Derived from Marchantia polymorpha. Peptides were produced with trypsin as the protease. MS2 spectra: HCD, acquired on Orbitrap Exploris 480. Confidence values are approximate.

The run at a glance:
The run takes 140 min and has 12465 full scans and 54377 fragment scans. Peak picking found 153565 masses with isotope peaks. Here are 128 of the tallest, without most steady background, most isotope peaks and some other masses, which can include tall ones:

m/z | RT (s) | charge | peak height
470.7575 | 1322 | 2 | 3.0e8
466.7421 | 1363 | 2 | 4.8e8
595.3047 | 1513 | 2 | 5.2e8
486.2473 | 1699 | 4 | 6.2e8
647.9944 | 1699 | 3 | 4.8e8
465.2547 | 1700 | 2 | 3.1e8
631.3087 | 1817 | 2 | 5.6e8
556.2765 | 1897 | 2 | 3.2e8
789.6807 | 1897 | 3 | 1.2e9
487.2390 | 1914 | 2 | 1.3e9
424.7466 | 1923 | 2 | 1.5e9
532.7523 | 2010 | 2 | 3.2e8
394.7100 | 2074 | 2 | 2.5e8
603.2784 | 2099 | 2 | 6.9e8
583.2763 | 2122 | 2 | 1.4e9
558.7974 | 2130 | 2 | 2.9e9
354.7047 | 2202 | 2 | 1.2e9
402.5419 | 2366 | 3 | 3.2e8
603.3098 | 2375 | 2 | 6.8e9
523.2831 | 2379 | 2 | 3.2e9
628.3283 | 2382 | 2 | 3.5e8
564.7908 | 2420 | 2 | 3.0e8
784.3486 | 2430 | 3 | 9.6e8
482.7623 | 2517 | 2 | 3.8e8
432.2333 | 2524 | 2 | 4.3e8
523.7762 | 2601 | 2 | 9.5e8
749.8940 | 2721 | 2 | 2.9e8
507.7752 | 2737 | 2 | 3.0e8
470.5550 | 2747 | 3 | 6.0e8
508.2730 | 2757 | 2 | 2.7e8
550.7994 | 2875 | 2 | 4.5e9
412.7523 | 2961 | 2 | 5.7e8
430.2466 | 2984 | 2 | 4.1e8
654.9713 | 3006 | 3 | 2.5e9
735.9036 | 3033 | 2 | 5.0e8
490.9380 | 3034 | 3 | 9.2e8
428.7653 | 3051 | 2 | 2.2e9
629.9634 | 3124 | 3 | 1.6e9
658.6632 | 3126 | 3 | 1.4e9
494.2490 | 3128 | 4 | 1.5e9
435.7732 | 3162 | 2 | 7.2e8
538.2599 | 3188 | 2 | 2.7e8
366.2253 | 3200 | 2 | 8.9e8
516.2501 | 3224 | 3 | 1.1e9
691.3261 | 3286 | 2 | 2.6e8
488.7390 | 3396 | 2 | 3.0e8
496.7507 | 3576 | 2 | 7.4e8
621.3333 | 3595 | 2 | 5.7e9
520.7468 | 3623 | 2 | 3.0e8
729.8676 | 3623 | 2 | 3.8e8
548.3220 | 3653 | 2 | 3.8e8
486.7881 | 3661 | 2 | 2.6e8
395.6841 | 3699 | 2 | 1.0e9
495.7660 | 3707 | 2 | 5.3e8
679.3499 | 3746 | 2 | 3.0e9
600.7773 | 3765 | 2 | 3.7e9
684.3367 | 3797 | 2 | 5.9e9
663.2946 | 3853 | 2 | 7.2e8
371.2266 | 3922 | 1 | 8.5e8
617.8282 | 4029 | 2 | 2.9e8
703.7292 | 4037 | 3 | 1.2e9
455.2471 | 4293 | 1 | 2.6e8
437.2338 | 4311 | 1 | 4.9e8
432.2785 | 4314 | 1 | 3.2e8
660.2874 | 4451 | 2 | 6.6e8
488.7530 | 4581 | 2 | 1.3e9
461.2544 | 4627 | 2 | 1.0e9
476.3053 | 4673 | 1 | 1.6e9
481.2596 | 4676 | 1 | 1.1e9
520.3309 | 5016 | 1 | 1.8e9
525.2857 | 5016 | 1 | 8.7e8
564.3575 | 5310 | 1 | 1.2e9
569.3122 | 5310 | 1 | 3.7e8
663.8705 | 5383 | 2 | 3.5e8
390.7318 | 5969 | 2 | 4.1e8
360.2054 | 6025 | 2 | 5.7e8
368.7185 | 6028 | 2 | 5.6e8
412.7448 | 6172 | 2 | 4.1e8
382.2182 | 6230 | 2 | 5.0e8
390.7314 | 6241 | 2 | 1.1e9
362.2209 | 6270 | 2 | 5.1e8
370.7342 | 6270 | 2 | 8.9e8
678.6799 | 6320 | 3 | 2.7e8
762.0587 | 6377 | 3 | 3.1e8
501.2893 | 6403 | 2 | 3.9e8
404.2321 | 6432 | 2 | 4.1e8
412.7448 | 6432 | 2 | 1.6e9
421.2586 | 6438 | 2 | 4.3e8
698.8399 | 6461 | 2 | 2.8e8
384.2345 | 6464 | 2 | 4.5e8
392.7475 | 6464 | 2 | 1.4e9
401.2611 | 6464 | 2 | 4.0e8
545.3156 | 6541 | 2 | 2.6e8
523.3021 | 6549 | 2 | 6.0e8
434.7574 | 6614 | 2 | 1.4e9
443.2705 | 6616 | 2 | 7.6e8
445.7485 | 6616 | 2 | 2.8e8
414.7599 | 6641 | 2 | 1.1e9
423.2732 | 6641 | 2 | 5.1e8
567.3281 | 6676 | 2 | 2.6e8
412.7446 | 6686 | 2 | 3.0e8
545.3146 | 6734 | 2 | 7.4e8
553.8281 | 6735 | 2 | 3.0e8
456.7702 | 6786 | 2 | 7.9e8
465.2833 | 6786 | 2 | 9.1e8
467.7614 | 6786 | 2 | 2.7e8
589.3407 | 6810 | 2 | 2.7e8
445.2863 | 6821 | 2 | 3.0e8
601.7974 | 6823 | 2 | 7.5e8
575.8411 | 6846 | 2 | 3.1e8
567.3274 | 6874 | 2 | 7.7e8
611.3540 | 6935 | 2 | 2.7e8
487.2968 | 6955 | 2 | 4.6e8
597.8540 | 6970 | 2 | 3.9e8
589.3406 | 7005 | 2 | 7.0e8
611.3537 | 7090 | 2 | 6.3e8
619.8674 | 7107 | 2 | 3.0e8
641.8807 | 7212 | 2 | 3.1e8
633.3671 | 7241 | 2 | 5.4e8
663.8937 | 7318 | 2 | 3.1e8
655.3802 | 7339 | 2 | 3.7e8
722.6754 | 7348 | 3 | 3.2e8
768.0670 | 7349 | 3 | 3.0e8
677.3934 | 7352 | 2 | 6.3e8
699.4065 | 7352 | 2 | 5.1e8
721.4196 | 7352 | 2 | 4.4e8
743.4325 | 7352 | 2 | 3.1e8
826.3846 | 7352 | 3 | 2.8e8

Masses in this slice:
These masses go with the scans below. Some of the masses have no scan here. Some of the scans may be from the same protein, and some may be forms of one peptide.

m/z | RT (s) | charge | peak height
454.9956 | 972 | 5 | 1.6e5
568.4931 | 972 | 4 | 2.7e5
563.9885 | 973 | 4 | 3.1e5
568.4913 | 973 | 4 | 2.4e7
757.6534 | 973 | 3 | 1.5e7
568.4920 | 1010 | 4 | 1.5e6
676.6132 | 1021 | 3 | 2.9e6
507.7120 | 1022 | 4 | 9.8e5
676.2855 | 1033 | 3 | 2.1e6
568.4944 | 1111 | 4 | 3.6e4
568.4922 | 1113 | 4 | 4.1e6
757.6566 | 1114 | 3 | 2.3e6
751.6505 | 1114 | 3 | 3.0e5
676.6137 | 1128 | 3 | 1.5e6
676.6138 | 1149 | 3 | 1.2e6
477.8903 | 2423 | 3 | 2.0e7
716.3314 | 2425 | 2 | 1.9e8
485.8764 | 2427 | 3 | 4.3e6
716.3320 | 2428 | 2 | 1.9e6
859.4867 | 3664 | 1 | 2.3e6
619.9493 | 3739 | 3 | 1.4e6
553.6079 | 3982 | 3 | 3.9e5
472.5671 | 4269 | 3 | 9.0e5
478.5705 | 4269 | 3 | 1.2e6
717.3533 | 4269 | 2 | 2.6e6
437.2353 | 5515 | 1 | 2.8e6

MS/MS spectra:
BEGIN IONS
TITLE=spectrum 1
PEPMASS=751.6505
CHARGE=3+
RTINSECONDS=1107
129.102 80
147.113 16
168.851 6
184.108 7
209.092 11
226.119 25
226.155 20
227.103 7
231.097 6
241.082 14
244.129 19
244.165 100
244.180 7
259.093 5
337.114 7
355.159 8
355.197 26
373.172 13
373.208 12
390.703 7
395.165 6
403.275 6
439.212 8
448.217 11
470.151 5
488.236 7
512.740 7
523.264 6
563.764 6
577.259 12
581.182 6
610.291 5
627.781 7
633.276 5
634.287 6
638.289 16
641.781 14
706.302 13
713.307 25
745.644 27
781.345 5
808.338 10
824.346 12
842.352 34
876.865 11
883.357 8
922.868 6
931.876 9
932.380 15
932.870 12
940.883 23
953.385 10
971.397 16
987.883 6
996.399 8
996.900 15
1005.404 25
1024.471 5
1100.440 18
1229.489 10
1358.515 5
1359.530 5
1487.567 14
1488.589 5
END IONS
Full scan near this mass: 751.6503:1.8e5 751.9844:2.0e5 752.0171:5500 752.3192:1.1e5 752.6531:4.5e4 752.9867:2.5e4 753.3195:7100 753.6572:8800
Potential peptides:
  DKEQHKEEEEEEN(-nh3)GADEPK (favoured)
Peak labels: y1-H2O 129.102 | y1 147.113 | b2-H2O 226.119 | y2-H2O 226.155 | b2-NH3 227.103 | internal-EE-CO 231.097 | internal-EE-H2O 241.082 | b2 244.129 | y2 244.165 | internal-EE 259.093 | b3-H2O 355.159 | y3-H2O 355.197 | b3 373.172 | y3 373.208 | internal-EQH 395.165 | b7-H2O++ 439.212 | b7++ 448.217 | y4 488.236 | b8++ 512.740 | internal-KEQH 523.264 | b9++ 577.259 | a5 610.291 | b5 638.289 | b10++ 641.781 | b11++ 706.302 | y7 713.307 | parent-H2O+++ 745.644 | y14++ 808.338 | y8-H2O 824.346 | y8 842.352 | y15++ 876.865 | b15++ 883.357 | b16-H2O++ 931.876 | y16-NH3++ 932.380 | b16++ 940.883 | y9-H2O 953.385 | y9 971.397 | b17-H2O++ 996.399 | b17-H2O++ 13C 996.900 | b17++ 1005.404 | b8 1024.471 | y10 1100.440 | y11 1229.489 | y12 1358.515 | y13 1487.567

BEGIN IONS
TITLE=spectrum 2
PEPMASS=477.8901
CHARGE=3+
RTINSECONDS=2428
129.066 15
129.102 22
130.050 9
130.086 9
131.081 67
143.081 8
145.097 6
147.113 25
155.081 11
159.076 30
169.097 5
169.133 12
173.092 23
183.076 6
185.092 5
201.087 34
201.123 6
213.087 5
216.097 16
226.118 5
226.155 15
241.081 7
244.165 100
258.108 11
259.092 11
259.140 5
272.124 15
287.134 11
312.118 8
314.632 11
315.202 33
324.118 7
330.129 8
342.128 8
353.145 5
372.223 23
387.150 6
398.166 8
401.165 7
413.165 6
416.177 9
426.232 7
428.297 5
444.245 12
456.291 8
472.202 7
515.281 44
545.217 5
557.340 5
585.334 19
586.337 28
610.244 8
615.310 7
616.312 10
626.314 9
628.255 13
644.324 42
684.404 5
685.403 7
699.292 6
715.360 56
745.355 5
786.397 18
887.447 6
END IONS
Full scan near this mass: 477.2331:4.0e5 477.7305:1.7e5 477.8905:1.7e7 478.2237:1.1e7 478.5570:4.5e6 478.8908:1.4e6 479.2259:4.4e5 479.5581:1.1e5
Potential peptides:
  SAGAEETAAEAEAPK (secure)
Peak labels: internal-AG 129.066 | y1-H2O 129.102 | y1-NH3 130.086 | a2 131.081 | internal-AA 143.081 | internal-TA-CO 145.097 | y1 147.113 | internal-TA-H2O 155.081 | b2 159.076 | internal-AP 169.097 | internal-TA 173.092 | internal-AE-H2O 183.076 | internal-AE 201.087 | b3 216.097 | y2-H2O 226.155 | internal-EE-H2O 241.081 | y2 244.165 | internal-GAE 258.108 | internal-EE 259.092 | a4 259.140 | internal-AAE 272.124 | b4 287.134 | internal-AEE-H2O 312.118 | y3 315.202 | internal-AEE 330.129 | internal-GAEE 387.150 | b5-H2O 398.166 | internal-AEAE 401.165 | b5 416.177 | y4-H2O 426.232 | y4 444.245 | y5 515.281 | b6 545.217 | y6-H2O 626.314 | b7-H2O 628.255 | y6 644.324 | b8-H2O 699.292 | y7 715.360 | y8 786.397 | y9 887.447
Likely interfering peptide: RISVEVEGGEPGAK, 3+, precursor 476.59. Ions: y4 372.223 | b4 456.291 | b5 585.334 | y7 615.310 | b6 684.404

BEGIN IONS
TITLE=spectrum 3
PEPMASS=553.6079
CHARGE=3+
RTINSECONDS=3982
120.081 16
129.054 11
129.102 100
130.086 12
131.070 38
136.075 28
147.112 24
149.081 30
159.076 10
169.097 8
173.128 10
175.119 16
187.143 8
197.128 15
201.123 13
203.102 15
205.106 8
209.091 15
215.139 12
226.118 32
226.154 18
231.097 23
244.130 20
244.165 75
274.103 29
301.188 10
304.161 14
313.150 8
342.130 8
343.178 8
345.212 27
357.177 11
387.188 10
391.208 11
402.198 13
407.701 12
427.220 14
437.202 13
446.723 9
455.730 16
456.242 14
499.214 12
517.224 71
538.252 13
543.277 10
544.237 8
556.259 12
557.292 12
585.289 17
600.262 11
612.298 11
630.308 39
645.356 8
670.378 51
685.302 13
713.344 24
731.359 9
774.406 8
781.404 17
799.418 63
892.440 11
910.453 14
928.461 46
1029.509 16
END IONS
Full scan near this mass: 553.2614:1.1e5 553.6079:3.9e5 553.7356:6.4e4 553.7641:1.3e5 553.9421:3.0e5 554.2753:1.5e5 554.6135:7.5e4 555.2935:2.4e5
Potential peptides:
  DKSADLTEELTE(-h2o)TPK (uncertain)
  DKSADLTEELT(-h2o)ETPK (outside chance)
The peaks do not settle the modification site.
Peak labels, taking the likeliest candidate: y1-H2O 129.102 | y1-NH3 130.086 | y1 147.112 | internal-SA 159.076 | internal-LT-CO 187.143 | internal-LT-H2O 197.128 | internal-TE-CO 203.102 | internal-LT 215.139 | b2-H2O 226.118 | y2-H2O 226.154 | internal-TE 231.097 | b2 244.130 | y2 244.165 | internal-SAD 274.103 | b3-H2O 313.150 | y3 345.212 | b7-H2O++ 357.177 | internal-SADL 387.188 | y7-H2O++ 391.208 | b4 402.198 | internal-LTE(-h2o)T 427.220 | y8-H2O++ 455.730 | y4 456.242 | b5-H2O 499.214 | b5 517.224 | y5 557.292 | b6-H2O 612.298 | b6 630.308 | y6 670.378 | b7-H2O 713.344 | b7 731.359 | y7-H2O 781.404 | y7 799.418 | y8-H2O 910.453 | y8 928.461 | y9 1029.509

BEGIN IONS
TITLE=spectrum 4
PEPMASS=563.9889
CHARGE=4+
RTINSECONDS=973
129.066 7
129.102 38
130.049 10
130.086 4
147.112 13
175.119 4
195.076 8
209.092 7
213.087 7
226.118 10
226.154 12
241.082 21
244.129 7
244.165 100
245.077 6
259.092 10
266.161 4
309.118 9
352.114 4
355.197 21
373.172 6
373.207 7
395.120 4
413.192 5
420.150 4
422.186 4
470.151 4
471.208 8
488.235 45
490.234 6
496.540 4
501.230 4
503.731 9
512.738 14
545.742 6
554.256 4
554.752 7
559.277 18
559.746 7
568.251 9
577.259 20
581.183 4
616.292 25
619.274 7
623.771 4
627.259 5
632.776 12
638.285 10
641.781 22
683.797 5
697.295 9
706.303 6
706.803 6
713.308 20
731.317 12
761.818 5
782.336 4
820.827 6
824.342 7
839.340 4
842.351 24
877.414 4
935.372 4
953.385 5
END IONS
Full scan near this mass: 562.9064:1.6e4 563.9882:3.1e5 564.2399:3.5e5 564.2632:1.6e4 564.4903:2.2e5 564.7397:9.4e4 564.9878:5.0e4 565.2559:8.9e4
Potential peptides:
  DKEQHKEEEEEEN(-nh3)GADEPK (favoured)
Peak labels: internal-GA 129.066 | y1-H2O 129.102 | y1-NH3 130.086 | y1 147.112 | b2-H2O 226.118 | y2-H2O 226.154 | internal-EE-H2O 241.082 | b2 244.129 | y2 244.165 | internal-DE 245.077 | internal-EE 259.092 | internal-HK 266.161 | y3-H2O 355.197 | b3 373.172 | y3 373.207 | b11+++ 471.208 | y4 488.235 | b4 501.230 | b8-H2O++ 503.731 | b8++ 512.738 | y5 559.277 | b9-H2O++ 568.251 | b9++ 577.259 | y6 616.292 | b10-H2O++ 632.776 | b5 638.285 | b10++ 641.781 | b11-H2O++ 697.295 | b11++ 706.303 | b11++ 13C 706.803 | y7 713.308 | b12-H2O++ 761.818 | y8-H2O 824.342 | y8 842.351 | b7-H2O 877.414 | y9-H2O 953.385

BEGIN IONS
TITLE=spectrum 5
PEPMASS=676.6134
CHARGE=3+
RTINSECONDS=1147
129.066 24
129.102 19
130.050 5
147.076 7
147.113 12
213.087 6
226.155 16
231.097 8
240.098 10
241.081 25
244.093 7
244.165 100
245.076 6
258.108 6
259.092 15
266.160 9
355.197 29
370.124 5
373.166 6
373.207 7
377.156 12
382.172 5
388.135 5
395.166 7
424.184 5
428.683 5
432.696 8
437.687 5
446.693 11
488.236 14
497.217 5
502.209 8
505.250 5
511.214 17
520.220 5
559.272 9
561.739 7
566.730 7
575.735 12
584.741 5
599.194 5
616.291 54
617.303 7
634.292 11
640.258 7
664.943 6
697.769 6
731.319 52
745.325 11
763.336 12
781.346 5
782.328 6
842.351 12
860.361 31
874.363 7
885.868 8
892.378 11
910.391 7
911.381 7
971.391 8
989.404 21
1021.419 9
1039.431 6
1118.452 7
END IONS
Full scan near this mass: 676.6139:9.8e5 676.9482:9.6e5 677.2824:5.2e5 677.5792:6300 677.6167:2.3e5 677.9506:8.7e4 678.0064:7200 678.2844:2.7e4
Potential peptides:
  EQHKEEEEEEN(deam)GADEPK (secure)
Peak labels: internal-GA 129.066 | y1-H2O 129.102 | y1 147.113 | y2-H2O 226.155 | internal-EE-CO 231.097 | b2-H2O 240.098 | b2-NH3 241.081 | internal-N(deam)GA 244.093 | y2 244.165 | internal-EN(deam) 245.076 | b2 258.108 | internal-EE 259.092 | internal-HK 266.160 | y3-H2O 355.197 | internal-EEE-H2O 370.124 | y3 373.207 | b3-H2O 377.156 | b6-H2O++ 382.172 | internal-EEE 388.135 | b3 395.166 | b7-H2O++ 446.693 | y4 488.236 | b4-H2O 505.250 | b8-H2O++ 511.214 | b8++ 520.220 | y5 559.272 | b9-H2O++ 575.735 | b9++ 584.741 | y6 616.291 | b5-H2O 634.292 | b10-H2O++ 640.258 | b11-H2O++ 697.769 | y7 731.319 | b6-H2O 763.336 | b6 781.346 | y8-H2O 842.351 | y8 860.361 | y15++ 885.868 | b7-H2O 892.378 | b7 910.391 | y9-H2O 971.391 | y9 989.404 | b8-H2O 1021.419 | b8 1039.431 | y10 1118.452

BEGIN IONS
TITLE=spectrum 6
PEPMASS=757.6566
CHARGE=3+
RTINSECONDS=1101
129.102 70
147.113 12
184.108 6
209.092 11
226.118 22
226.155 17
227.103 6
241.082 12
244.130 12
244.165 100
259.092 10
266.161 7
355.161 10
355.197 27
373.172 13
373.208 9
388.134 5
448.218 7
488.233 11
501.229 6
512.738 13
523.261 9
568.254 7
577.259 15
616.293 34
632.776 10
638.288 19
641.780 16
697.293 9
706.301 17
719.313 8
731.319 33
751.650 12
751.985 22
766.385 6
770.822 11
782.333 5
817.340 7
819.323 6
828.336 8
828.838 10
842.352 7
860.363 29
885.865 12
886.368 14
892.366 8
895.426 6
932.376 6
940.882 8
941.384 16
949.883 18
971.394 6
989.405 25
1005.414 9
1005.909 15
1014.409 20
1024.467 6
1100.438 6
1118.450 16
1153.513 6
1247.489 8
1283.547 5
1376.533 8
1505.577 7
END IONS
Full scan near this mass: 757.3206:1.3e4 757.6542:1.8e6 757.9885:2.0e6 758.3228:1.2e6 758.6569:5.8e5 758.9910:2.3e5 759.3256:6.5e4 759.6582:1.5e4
Against scan 5, the neutral mass is about 243.13 Da heavier. Shared peaks include scan 5's y3, y4, y6, y7, y8, y9, y10 and y15++. Moved by the same mass, divided by the ion's charge: scan 5's b2 to 501.229 (b4 here), b3 to 638.288 (b5 here), b6 to 1024.467 (b8 here), b7 to 1153.513 (b9 here), b8++ to 641.780 (b10++ here).
Potential peptides:
  DKEQHKEEEEEEN(deam)GADEPK (secure)
Peak labels: y1-H2O 129.102 | y1 147.113 | b2-H2O 226.118 | y2-H2O 226.155 | b2-NH3 227.103 | internal-EE-H2O 241.082 | b2 244.130 | y2 244.165 | internal-EE 259.092 | internal-HK 266.161 | b3-H2O 355.161 | y3-H2O 355.197 | b3 373.172 | y3 373.208 | internal-EEE 388.134 | b7++ 448.218 | y4 488.233 | b4 501.229 | b8++ 512.738 | internal-KEQH 523.261 | b9-H2O++ 568.254 | b9++ 577.259 | y6 616.293 | b10-H2O++ 632.776 | b5 638.288 | b10++ 641.780 | b11-H2O++ 697.293 | b11++ 706.301 | y18+++ 719.313 | y7 731.319 | parent-H2O+++ 751.650 | parent-NH3+++ 751.985 | b6 766.385 | b12++ 770.822 | y14++ 817.340 | b13-H2O++ 819.323 | b13++ 828.336 | b13++ 13C 828.838 | y8-H2O 842.352 | y8 860.363 | y15++ 885.865 | y15++ 13C 886.368 | b15++ 892.366 | b7 895.426 | b16-H2O++ 940.882 | b16-H2O++ 13C 941.384 | b16++ 949.883 | y9-H2O 971.394 | y9 989.405 | y17-NH3++ 1005.909 | b17++ 1014.409 | b8 1024.467 | y10-H2O 1100.438 | y10 1118.450 | b9 1153.513 | y11 1247.489 | y12 1376.533 | y13 1505.577

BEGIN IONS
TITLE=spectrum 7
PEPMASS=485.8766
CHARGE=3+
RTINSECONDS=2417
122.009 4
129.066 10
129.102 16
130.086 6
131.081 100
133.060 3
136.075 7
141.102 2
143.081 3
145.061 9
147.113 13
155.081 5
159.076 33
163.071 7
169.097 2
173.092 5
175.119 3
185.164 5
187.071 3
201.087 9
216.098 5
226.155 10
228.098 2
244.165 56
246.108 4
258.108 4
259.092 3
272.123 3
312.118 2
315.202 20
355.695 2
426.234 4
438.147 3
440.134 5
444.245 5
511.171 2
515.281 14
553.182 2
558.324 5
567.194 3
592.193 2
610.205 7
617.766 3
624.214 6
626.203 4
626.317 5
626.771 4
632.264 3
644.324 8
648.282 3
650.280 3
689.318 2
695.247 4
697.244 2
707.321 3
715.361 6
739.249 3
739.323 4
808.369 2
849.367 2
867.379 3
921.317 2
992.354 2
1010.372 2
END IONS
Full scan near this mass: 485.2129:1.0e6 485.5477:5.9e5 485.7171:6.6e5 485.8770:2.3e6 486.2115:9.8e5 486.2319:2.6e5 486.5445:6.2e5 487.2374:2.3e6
Potential peptides: unidentified

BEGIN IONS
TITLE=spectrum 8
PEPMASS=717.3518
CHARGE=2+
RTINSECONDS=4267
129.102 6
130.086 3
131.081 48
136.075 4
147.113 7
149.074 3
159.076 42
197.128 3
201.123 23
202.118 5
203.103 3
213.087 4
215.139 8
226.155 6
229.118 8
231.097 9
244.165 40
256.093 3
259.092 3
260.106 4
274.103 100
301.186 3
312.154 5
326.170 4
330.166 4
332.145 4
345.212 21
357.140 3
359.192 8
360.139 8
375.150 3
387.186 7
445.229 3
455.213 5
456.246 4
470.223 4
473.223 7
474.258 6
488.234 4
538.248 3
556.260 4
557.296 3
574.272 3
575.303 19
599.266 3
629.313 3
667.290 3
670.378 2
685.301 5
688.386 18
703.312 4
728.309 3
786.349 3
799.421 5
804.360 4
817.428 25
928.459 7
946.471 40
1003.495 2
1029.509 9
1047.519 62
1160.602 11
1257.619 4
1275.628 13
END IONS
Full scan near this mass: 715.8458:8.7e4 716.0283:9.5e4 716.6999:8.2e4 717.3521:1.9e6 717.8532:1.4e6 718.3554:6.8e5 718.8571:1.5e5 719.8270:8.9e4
Potential peptides:
  SADLTEELTETPK (secure)
Peak labels: y1-H2O 129.102 | y1-NH3 130.086 | a2 131.081 | y1 147.113 | b2 159.076 | internal-LT-H2O 197.128 | internal-DL-CO 201.123 | internal-TE-CO 203.103 | internal-TE-H2O 213.087 | internal-LT 215.139 | y2-H2O 226.155 | internal-DL 229.118 | internal-TE 231.097 | y2 244.165 | b3-H2O 256.093 | internal-EE 259.092 | b3 274.103 | internal-DLT-H2O 312.154 | internal-DLT 330.166 | internal-TET 332.145 | y3 345.212 | a4 359.192 | internal-TEE 360.139 | b4 387.186 | internal-LTET 445.229 | y4-H2O 456.246 | b5-H2O 470.223 | internal-LTEE 473.223 | y4 474.258 | b5 488.234 | y5-H2O 557.296 | y5 575.303 | b6-H2O 599.266 | y11-H2O++ 629.313 | y6-H2O 670.378 | y6 688.386 | b7-H2O 728.309 | y7-H2O 799.421 | y7 817.428 | y8-H2O 928.459 | y8 946.471 | y9-H2O 1029.509 | y9 1047.519 | y10 1160.602 | y11-H2O 1257.619 | y11 1275.628

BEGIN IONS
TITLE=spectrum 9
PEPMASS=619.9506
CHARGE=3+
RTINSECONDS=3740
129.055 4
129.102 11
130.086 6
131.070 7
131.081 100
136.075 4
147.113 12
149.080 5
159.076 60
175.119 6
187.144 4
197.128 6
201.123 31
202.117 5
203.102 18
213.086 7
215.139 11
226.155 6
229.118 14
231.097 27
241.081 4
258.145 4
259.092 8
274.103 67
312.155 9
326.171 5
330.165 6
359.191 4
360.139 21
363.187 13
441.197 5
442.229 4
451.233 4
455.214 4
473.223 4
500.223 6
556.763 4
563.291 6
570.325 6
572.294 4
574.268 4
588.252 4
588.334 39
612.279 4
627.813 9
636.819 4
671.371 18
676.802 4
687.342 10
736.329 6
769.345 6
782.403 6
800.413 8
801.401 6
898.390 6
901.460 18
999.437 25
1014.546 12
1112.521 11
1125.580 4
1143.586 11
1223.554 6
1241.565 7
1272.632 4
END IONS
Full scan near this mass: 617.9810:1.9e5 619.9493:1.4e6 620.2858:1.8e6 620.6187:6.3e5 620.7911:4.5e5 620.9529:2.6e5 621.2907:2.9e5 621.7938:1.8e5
Relative to scan 8, this peptide measures about 424.14 Da heavier. Recurring here: scan 8's b2, b3 and y1. Moved by the same mass: scan 8's y3 to 769.345 (y6 here), y4 to 898.390 (y7 here), y5 to 999.437 (y8 here), y6 to 1112.521 (y9 here), y7 to 1241.565 (y10 here).
Potential peptides:
  SADLTEELTET(ph)PKSEK (secure)
Peak labels: y1-H2O 129.102 | y1-NH3 130.086 | a2 131.081 | y1 147.113 | b2 159.076 | internal-LT-CO 187.144 | internal-LT-H2O 197.128 | internal-DL-CO 201.123 | internal-TE-CO 203.102 | internal-TE-H2O 213.086 | internal-LT 215.139 | internal-PK 226.155 | internal-DL 229.118 | internal-TE 231.097 | internal-EE-H2O 241.081 | y2-H2O 258.145 | internal-EE 259.092 | b3 274.103 | internal-DLT-H2O 312.155 | internal-DLT 330.165 | internal-TEE 360.139 | y3 363.187 | internal-PKSE 442.229 | y8-H3PO4++ 451.233 | internal-LTEE 473.223 | y8++ 500.223 | y9++ 556.763 | y5-H2O 570.325 | y10-H3PO4++ 572.294 | y5 588.334 | y10-H2O++ 612.279 | y11-H3PO4++ 636.819 | y6-H3PO4 671.371 | y11-H2O++ 676.802 | y12-H3PO4++ 687.342 | y12++ 736.329 | y6 769.345 | y7-H3PO4 800.413 | y14-H3PO4++ 801.401 | y7 898.390 | y8-H3PO4 901.460 | y8 999.437 | y9-H3PO4 1014.546 | y9 1112.521 | y10-H3PO4 1143.586 | y10-H2O 1223.554 | y10 1241.565 | y11-H3PO4 1272.632

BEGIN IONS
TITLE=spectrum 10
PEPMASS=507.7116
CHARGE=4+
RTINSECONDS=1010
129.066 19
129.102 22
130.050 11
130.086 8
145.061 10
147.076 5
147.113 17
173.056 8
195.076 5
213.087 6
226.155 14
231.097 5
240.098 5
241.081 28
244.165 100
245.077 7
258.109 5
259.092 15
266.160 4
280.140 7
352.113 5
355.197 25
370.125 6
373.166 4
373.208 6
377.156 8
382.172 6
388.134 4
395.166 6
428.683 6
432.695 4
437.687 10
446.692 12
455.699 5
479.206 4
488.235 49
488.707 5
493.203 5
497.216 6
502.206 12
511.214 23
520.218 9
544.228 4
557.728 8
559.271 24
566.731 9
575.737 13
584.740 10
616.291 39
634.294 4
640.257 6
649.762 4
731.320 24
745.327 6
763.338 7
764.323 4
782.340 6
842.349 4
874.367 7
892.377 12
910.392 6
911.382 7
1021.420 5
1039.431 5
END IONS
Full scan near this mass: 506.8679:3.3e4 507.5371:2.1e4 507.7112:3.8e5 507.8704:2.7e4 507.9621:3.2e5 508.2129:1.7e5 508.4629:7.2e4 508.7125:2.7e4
Same neutral mass as scan 5, in a different charge state, but 2 min earlier. The peaks in common include scan 5's b9++, y1, y2, y3, y4, y5, y6 and y7.
Potential peptides:
  EQHKEEEEEEN(deam)GADEPK (probable)
Peak labels: internal-GA 129.066 | y1-H2O 129.102 | y1-NH3 130.086 | internal-N(deam)G-CO 145.061 | y1 147.113 | internal-N(deam)G 173.056 | y2-H2O 226.155 | internal-EE-CO 231.097 | b2-H2O 240.098 | b2-NH3 241.081 | y2 244.165 | internal-EN(deam) 245.077 | b2 258.109 | internal-EE 259.092 | internal-HK 266.160 | y5++ 280.140 | y3-H2O 355.197 | internal-EEE-H2O 370.125 | y3 373.208 | b3-H2O 377.156 | b6-H2O++ 382.172 | internal-EEE 388.134 | b3 395.166 | b7-H2O++ 446.692 | b7++ 455.699 | y4 488.235 | b8-H2O++ 511.214 | b8++ 520.218 | y5 559.271 | b9-H2O++ 575.737 | b9++ 584.740 | y6 616.291 | b5-H2O 634.294 | b10-H2O++ 640.257 | y7 731.320 | b6-H2O 763.338 | b6-NH3 764.323 | y8-H2O 842.349 | b7-H2O 892.377 | b7 910.392 | b8-H2O 1021.420 | b8 1039.431

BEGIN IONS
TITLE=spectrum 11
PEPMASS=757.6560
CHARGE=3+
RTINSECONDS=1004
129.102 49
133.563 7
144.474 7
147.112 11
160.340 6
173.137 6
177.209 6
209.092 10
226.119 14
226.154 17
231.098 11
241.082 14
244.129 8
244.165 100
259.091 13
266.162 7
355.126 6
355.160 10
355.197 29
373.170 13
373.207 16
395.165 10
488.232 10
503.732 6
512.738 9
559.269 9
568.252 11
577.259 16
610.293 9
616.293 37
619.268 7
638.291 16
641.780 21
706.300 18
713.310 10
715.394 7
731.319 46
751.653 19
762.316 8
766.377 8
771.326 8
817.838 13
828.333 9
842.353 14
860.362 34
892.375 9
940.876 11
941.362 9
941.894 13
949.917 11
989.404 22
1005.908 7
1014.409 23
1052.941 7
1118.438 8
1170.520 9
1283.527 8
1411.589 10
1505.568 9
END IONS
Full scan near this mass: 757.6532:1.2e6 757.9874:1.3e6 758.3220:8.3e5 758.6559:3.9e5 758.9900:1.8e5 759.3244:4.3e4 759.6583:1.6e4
The same precursor as scan 6, but 2 min earlier. The peaks in common include scan 6's y3, y4, y6, y7, y8, y9, y10 and y13.
Potential peptides:
  DKEQHKEEEEEEN(deam)GADEPK (secure)
Peak labels: y1-H2O 129.102 | y1 147.112 | b2-H2O 226.119 | y2-H2O 226.154 | internal-EE-CO 231.098 | internal-EE-H2O 241.082 | b2 244.129 | y2 244.165 | internal-EE 259.091 | internal-HK 266.162 | b3-H2O 355.160 | y3-H2O 355.197 | b3 373.170 | y3 373.207 | internal-EQH 395.165 | y4 488.232 | b8-H2O++ 503.732 | b8++ 512.738 | y5 559.269 | b9-H2O++ 568.252 | b9++ 577.259 | a5 610.293 | y6 616.293 | b5 638.291 | b10++ 641.780 | b11++ 706.300 | y7-H2O 713.310 | y7 731.319 | parent-H2O+++ 751.653 | b12-NH3++ 762.316 | b6 766.377 | b13++ 828.333 | y8-H2O 842.353 | y8 860.362 | b15++ 892.375 | b16-H2O++ 940.876 | b16-NH3++ 941.362 | y9 989.404 | y17-NH3++ 1005.908 | b17++ 1014.409 | y10 1118.438 | b11 1411.589 | y13 1505.568

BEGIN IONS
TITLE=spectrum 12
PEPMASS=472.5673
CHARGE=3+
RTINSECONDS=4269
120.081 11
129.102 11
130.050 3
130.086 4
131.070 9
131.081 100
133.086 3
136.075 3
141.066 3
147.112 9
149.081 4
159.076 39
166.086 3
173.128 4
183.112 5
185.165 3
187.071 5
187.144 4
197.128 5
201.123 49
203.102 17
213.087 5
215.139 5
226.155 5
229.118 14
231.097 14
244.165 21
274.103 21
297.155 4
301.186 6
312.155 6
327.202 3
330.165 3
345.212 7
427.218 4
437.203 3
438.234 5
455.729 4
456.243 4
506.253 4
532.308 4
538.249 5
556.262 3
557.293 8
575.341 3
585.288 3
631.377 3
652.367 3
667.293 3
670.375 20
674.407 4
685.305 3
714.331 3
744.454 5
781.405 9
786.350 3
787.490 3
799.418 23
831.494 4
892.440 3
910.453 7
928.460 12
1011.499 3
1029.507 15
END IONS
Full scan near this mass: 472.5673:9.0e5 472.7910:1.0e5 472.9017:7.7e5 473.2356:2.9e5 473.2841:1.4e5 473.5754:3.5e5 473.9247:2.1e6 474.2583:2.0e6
Compared with scan 8, the neutral mass is about 18.01 Da lighter. The peaks in common include scan 8's b2, b3, y1, y2 and y3. Moved by the same mass: that scan's y4 to 456.243, y5 to 557.293, y6 to 670.375, y7 to 799.418, y8 to 928.460.
Potential peptides:
  SADLTEELTE(-h2o)TPK (favoured)
  SADLTEELTET(-h2o)PK (outside chance)
The peaks do not settle the modification site.
Peak labels, taking the likeliest candidate: y1-H2O 129.102 | y1-NH3 130.086 | a2 131.081 | b2-H2O 141.066 | y1 147.112 | b2 159.076 | internal-AD 187.071 | internal-LT-CO 187.144 | internal-LT-H2O 197.128 | internal-DL-CO 201.123 | internal-TE-CO 203.102 | internal-TE(-h2o) 213.087 | internal-LT 215.139 | y2-H2O 226.155 | internal-DL 229.118 | internal-TE 231.097 | y2 244.165 | b3 274.103 | internal-DLT-H2O 312.155 | y3-H2O 327.202 | internal-DLT 330.165 | y3 345.212 | internal-LTE(-h2o)T 427.218 | y4-H2O 438.234 | y8-H2O++ 455.729 | y4 456.243 | y9-H2O++ 506.253 | y5 557.293 | y6-H2O 652.367 | y6 670.375 | y7-H2O 781.405 | y7 799.418 | y8-H2O 910.453 | y8 928.460 | y9-H2O 1011.499 | y9 1029.507

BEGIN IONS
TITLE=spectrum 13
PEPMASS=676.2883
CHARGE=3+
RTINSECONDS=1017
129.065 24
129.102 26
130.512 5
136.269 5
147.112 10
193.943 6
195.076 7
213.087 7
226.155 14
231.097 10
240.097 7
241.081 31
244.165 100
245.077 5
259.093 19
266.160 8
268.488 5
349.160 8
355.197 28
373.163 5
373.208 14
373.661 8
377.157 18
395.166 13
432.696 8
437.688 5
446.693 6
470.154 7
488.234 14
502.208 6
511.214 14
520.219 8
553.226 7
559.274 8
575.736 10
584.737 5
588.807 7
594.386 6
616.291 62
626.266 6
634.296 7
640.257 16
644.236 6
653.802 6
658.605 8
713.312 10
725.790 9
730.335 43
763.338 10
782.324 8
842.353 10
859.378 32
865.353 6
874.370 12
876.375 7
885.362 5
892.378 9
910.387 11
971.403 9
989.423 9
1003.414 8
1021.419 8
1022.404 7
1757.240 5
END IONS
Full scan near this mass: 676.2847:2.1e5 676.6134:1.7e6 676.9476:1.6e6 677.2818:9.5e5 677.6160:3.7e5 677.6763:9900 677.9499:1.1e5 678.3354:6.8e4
Compared with scan 10, this peptide measures about 0.97 Da lighter. The peaks in common include that scan's b8++, b9++, y1, y2, y3, y4, y5 and y6. Shifted by that mass: scan 10's y7 to 730.335.
Potential peptides:
  EQHKEEEEEENGADEPK (secure)
Peak labels: internal-GA 129.065 | y1-H2O 129.102 | y1 147.112 | y2-H2O 226.155 | internal-EE-CO 231.097 | b2-H2O 240.097 | b2-NH3 241.081 | y2 244.165 | internal-DE 245.077 | internal-EE 259.093 | internal-HK 266.160 | y3-H2O 355.197 | y3 373.208 | b3-H2O 377.157 | b3 395.166 | b7-H2O++ 446.693 | y4 488.234 | b8-H2O++ 511.214 | b8++ 520.219 | y5 559.274 | b9-H2O++ 575.736 | b9++ 584.737 | y6 616.291 | b5-H2O 634.296 | b10-H2O++ 640.257 | y7-NH3 713.312 | b12-H2O++ 725.790 | y7 730.335 | b6-H2O 763.338 | y8-NH3 842.353 | y8 859.378 | y15-H2O++ 876.375 | b7-H2O 892.378 | b7 910.387 | b8-H2O 1021.419 | b8-NH3 1022.404

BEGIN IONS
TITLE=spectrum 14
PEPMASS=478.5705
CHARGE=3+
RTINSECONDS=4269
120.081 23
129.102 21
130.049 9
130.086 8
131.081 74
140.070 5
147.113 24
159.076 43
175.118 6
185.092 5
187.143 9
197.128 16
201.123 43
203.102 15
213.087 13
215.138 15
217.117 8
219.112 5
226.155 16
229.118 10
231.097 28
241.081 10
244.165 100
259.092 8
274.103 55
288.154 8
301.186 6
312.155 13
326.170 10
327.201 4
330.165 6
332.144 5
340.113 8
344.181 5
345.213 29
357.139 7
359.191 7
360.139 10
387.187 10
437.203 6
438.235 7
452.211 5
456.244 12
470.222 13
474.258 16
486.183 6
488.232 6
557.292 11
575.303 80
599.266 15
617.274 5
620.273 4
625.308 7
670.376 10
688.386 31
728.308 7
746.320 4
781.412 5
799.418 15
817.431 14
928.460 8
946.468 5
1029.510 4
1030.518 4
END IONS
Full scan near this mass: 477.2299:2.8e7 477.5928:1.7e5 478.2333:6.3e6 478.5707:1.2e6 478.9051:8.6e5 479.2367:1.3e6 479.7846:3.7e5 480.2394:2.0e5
Same neutral mass as scan 8, at another charge and at about the same time. Shared peaks include that scan's y1, y2, y3, y4, y5, y6, y7 and y8.
Potential peptides:
  SADLTEELTETPK (secure)
Peak labels: y1-H2O 129.102 | y1-NH3 130.086 | a2 131.081 | y1 147.113 | b2 159.076 | internal-LT-CO 187.143 | internal-LT-H2O 197.128 | internal-TE-CO 203.102 | internal-TE-H2O 213.087 | internal-LT 215.138 | y2-H2O 226.155 | y4-NH3++ 229.118 | internal-TE 231.097 | internal-EE-H2O 241.081 | y2 244.165 | internal-EE 259.092 | b3 274.103 | y5++ 288.154 | internal-DLT-H2O 312.155 | internal-LTE-H2O 326.170 | y3-H2O 327.201 | internal-DLT 330.165 | internal-TET 332.144 | internal-LTE 344.181 | y3 345.213 | a4 359.191 | internal-TEE 360.139 | b4 387.187 | y4-H2O 456.244 | b5-H2O 470.222 | y4 474.258 | b5 488.232 | y5-H2O 557.292 | y5 575.303 | b6-H2O 599.266 | b6 617.274 | y6-H2O 670.376 | y6 688.386 | b7-H2O 728.308 | b7 746.320 | y7-H2O 799.418 | y7 817.431 | y8-H2O 928.460 | y8 946.468 | y9-H2O 1029.510 | y9-H2O 13C 1030.518

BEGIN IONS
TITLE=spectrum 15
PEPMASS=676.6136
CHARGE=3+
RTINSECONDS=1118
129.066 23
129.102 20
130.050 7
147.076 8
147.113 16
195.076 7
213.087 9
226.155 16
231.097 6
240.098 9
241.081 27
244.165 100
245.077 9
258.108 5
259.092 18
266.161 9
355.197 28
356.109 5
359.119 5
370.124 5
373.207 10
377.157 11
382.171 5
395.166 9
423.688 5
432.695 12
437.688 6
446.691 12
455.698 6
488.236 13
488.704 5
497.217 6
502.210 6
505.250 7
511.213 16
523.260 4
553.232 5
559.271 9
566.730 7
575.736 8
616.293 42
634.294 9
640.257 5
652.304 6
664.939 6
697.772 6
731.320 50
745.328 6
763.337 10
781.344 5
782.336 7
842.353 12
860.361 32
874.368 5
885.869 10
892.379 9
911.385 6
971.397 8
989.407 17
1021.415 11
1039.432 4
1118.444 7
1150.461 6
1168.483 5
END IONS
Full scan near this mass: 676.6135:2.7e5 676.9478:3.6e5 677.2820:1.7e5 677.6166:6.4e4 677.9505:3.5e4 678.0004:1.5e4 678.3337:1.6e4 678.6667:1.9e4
Same precursor as scan 5 and at about the same time. Shared peaks include scan 5's y4, y5, y6, y7, y8, y9, y10 and y15++.
Potential peptides:
  EQHKEEEEEEN(deam)GADEPK (secure)
Peak labels: internal-GA 129.066 | y1-H2O 129.102 | y1 147.113 | y2-H2O 226.155 | internal-EE-CO 231.097 | b2-H2O 240.098 | b2-NH3 241.081 | y2 244.165 | internal-EN(deam) 245.077 | b2 258.108 | internal-EE 259.092 | internal-HK 266.161 | y3-H2O 355.197 | internal-N(deam)GAD 359.119 | y3 373.207 | b3-H2O 377.157 | b6-H2O++ 382.171 | b3 395.166 | b7-H2O++ 446.691 | b7++ 455.698 | y4 488.236 | b4-H2O 505.250 | b8-H2O++ 511.213 | b4 523.260 | y5 559.271 | b9-H2O++ 575.736 | y6 616.293 | b5-H2O 634.294 | b10-H2O++ 640.257 | b5 652.304 | b11-H2O++ 697.772 | y7 731.320 | b6-H2O 763.337 | b6 781.344 | y8-H2O 842.353 | y8 860.361 | y15++ 885.869 | b7-H2O 892.379 | y9-H2O 971.397 | y9 989.407 | b8-H2O 1021.415 | b8 1039.432 | y10 1118.444 | b9-H2O 1150.461 | b9 1168.483

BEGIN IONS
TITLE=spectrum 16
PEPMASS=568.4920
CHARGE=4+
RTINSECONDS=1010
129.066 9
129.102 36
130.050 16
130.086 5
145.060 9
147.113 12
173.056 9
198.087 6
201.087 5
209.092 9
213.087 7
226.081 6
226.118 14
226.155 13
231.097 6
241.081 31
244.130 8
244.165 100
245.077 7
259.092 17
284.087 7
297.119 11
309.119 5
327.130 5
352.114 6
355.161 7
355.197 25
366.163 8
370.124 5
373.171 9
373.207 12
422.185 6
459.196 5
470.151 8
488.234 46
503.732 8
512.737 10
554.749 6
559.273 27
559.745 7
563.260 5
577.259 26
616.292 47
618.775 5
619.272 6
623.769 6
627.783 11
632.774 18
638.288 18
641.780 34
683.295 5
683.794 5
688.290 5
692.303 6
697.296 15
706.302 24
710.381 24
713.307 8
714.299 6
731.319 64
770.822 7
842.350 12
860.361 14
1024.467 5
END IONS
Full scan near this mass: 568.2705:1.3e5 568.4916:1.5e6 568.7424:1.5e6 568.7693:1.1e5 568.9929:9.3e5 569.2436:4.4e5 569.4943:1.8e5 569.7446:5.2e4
Same neutral mass as scan 11, in a different charge state and at about the same time. The peaks in common include scan 11's y1, y2, y3, y4, y5, y6, y7 and y8.
Potential peptides:
  DKEQHKEEEEEEN(deam)GADEPK (secure)
Peak labels: internal-GA 129.066 | y1-H2O 129.102 | y1-NH3 130.086 | internal-N(deam)G-CO 145.060 | y1 147.113 | internal-N(deam)G 173.056 | b2-H2O 226.118 | y2-H2O 226.155 | internal-EE-CO 231.097 | internal-EE-H2O 241.081 | b2 244.130 | y2 244.165 | internal-EN(deam) 245.077 | internal-EE 259.092 | b3-H2O 355.161 | y3-H2O 355.197 | y7++ 366.163 | b3 373.171 | y3 373.207 | y4 488.234 | b8-H2O++ 503.732 | b8++ 512.737 | y5 559.273 | b9++ 577.259 | y6 616.292 | b10-H2O++ 632.774 | b5 638.288 | b10++ 641.780 | b11-H2O++ 697.296 | b11++ 706.302 | y7-H2O 713.307 | y7-NH3 714.299 | y7 731.319 | b12++ 770.822 | y8-H2O 842.350 | y8 860.361 | b8 1024.467

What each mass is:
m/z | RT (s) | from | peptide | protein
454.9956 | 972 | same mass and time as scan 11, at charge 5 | DKEQHKEEEEEEN(deam)GADEPK | Uncharacterized protein (A0A176W938)
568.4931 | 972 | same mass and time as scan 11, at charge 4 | DKEQHKEEEEEEN(deam)GADEPK | Uncharacterized protein (A0A176W938)
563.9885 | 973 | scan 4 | DKEQHKEEEEEEN(-nh3)GADEPK (uncertain) | Uncharacterized protein (A0A176W938), if the peptide is right
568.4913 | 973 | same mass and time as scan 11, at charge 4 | DKEQHKEEEEEEN(deam)GADEPK | Uncharacterized protein (A0A176W938)
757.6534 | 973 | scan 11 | DKEQHKEEEEEEN(deam)GADEPK | Uncharacterized protein (A0A176W938)
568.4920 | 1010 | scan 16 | DKEQHKEEEEEEN(deam)GADEPK | Uncharacterized protein (A0A176W938)
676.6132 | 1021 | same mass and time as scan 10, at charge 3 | EQHKEEEEEEN(deam)GADEPK | Uncharacterized protein (A0A176W938)
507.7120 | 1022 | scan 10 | EQHKEEEEEEN(deam)GADEPK | Uncharacterized protein (A0A176W938)
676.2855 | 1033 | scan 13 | EQHKEEEEEENGADEPK | Uncharacterized protein (A0A176W938)
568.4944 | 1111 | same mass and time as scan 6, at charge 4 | DKEQHKEEEEEEN(deam)GADEPK | Uncharacterized protein (A0A176W938)
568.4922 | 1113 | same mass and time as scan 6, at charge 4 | DKEQHKEEEEEEN(deam)GADEPK | Uncharacterized protein (A0A176W938)
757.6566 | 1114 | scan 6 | DKEQHKEEEEEEN(deam)GADEPK | Uncharacterized protein (A0A176W938)
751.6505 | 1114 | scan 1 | DKEQHKEEEEEEN(-nh3)GADEPK (uncertain) | Uncharacterized protein (A0A176W938), if the peptide is right
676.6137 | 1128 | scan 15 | EQHKEEEEEEN(deam)GADEPK | Uncharacterized protein (A0A176W938)
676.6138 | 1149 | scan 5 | EQHKEEEEEEN(deam)GADEPK | Uncharacterized protein (A0A176W938)
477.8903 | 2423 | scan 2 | SAGAEETAAEAEAPK | Uncharacterized protein (A0A176W938)
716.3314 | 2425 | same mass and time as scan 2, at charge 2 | SAGAEETAAEAEAPK | Uncharacterized protein (A0A176W938)
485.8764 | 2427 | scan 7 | unassigned | -
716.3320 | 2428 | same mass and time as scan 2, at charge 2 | SAGAEETAAEAEAPK | Uncharacterized protein (A0A176W938)
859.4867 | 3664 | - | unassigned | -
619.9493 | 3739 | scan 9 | SADLTEELTET(ph)PKSEK | Uncharacterized protein (A0A176W938)
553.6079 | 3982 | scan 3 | DKSADLTEELTE(-h2o)TPK (site uncertain) | Uncharacterized protein (A0A176W938)
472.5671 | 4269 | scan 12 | SADLTEELTE(-h2o)TPK (site uncertain) | Uncharacterized protein (A0A176W938)
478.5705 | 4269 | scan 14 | SADLTEELTETPK | Uncharacterized protein (A0A176W938)
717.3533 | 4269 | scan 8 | SADLTEELTETPK | Uncharacterized protein (A0A176W938)
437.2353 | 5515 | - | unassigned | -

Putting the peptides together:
- Scans 2, 3, 5, 6, 8, 9, 10, 11, 12, 13, 14, 15 and 16: 6 peptides of Uncharacterized protein (AXG93_4486s1110, A0A176W938). These scans cover residues 479-497, 506-523 and 530-544 of its 557 residues. Scans 1 and 4 may belong here too.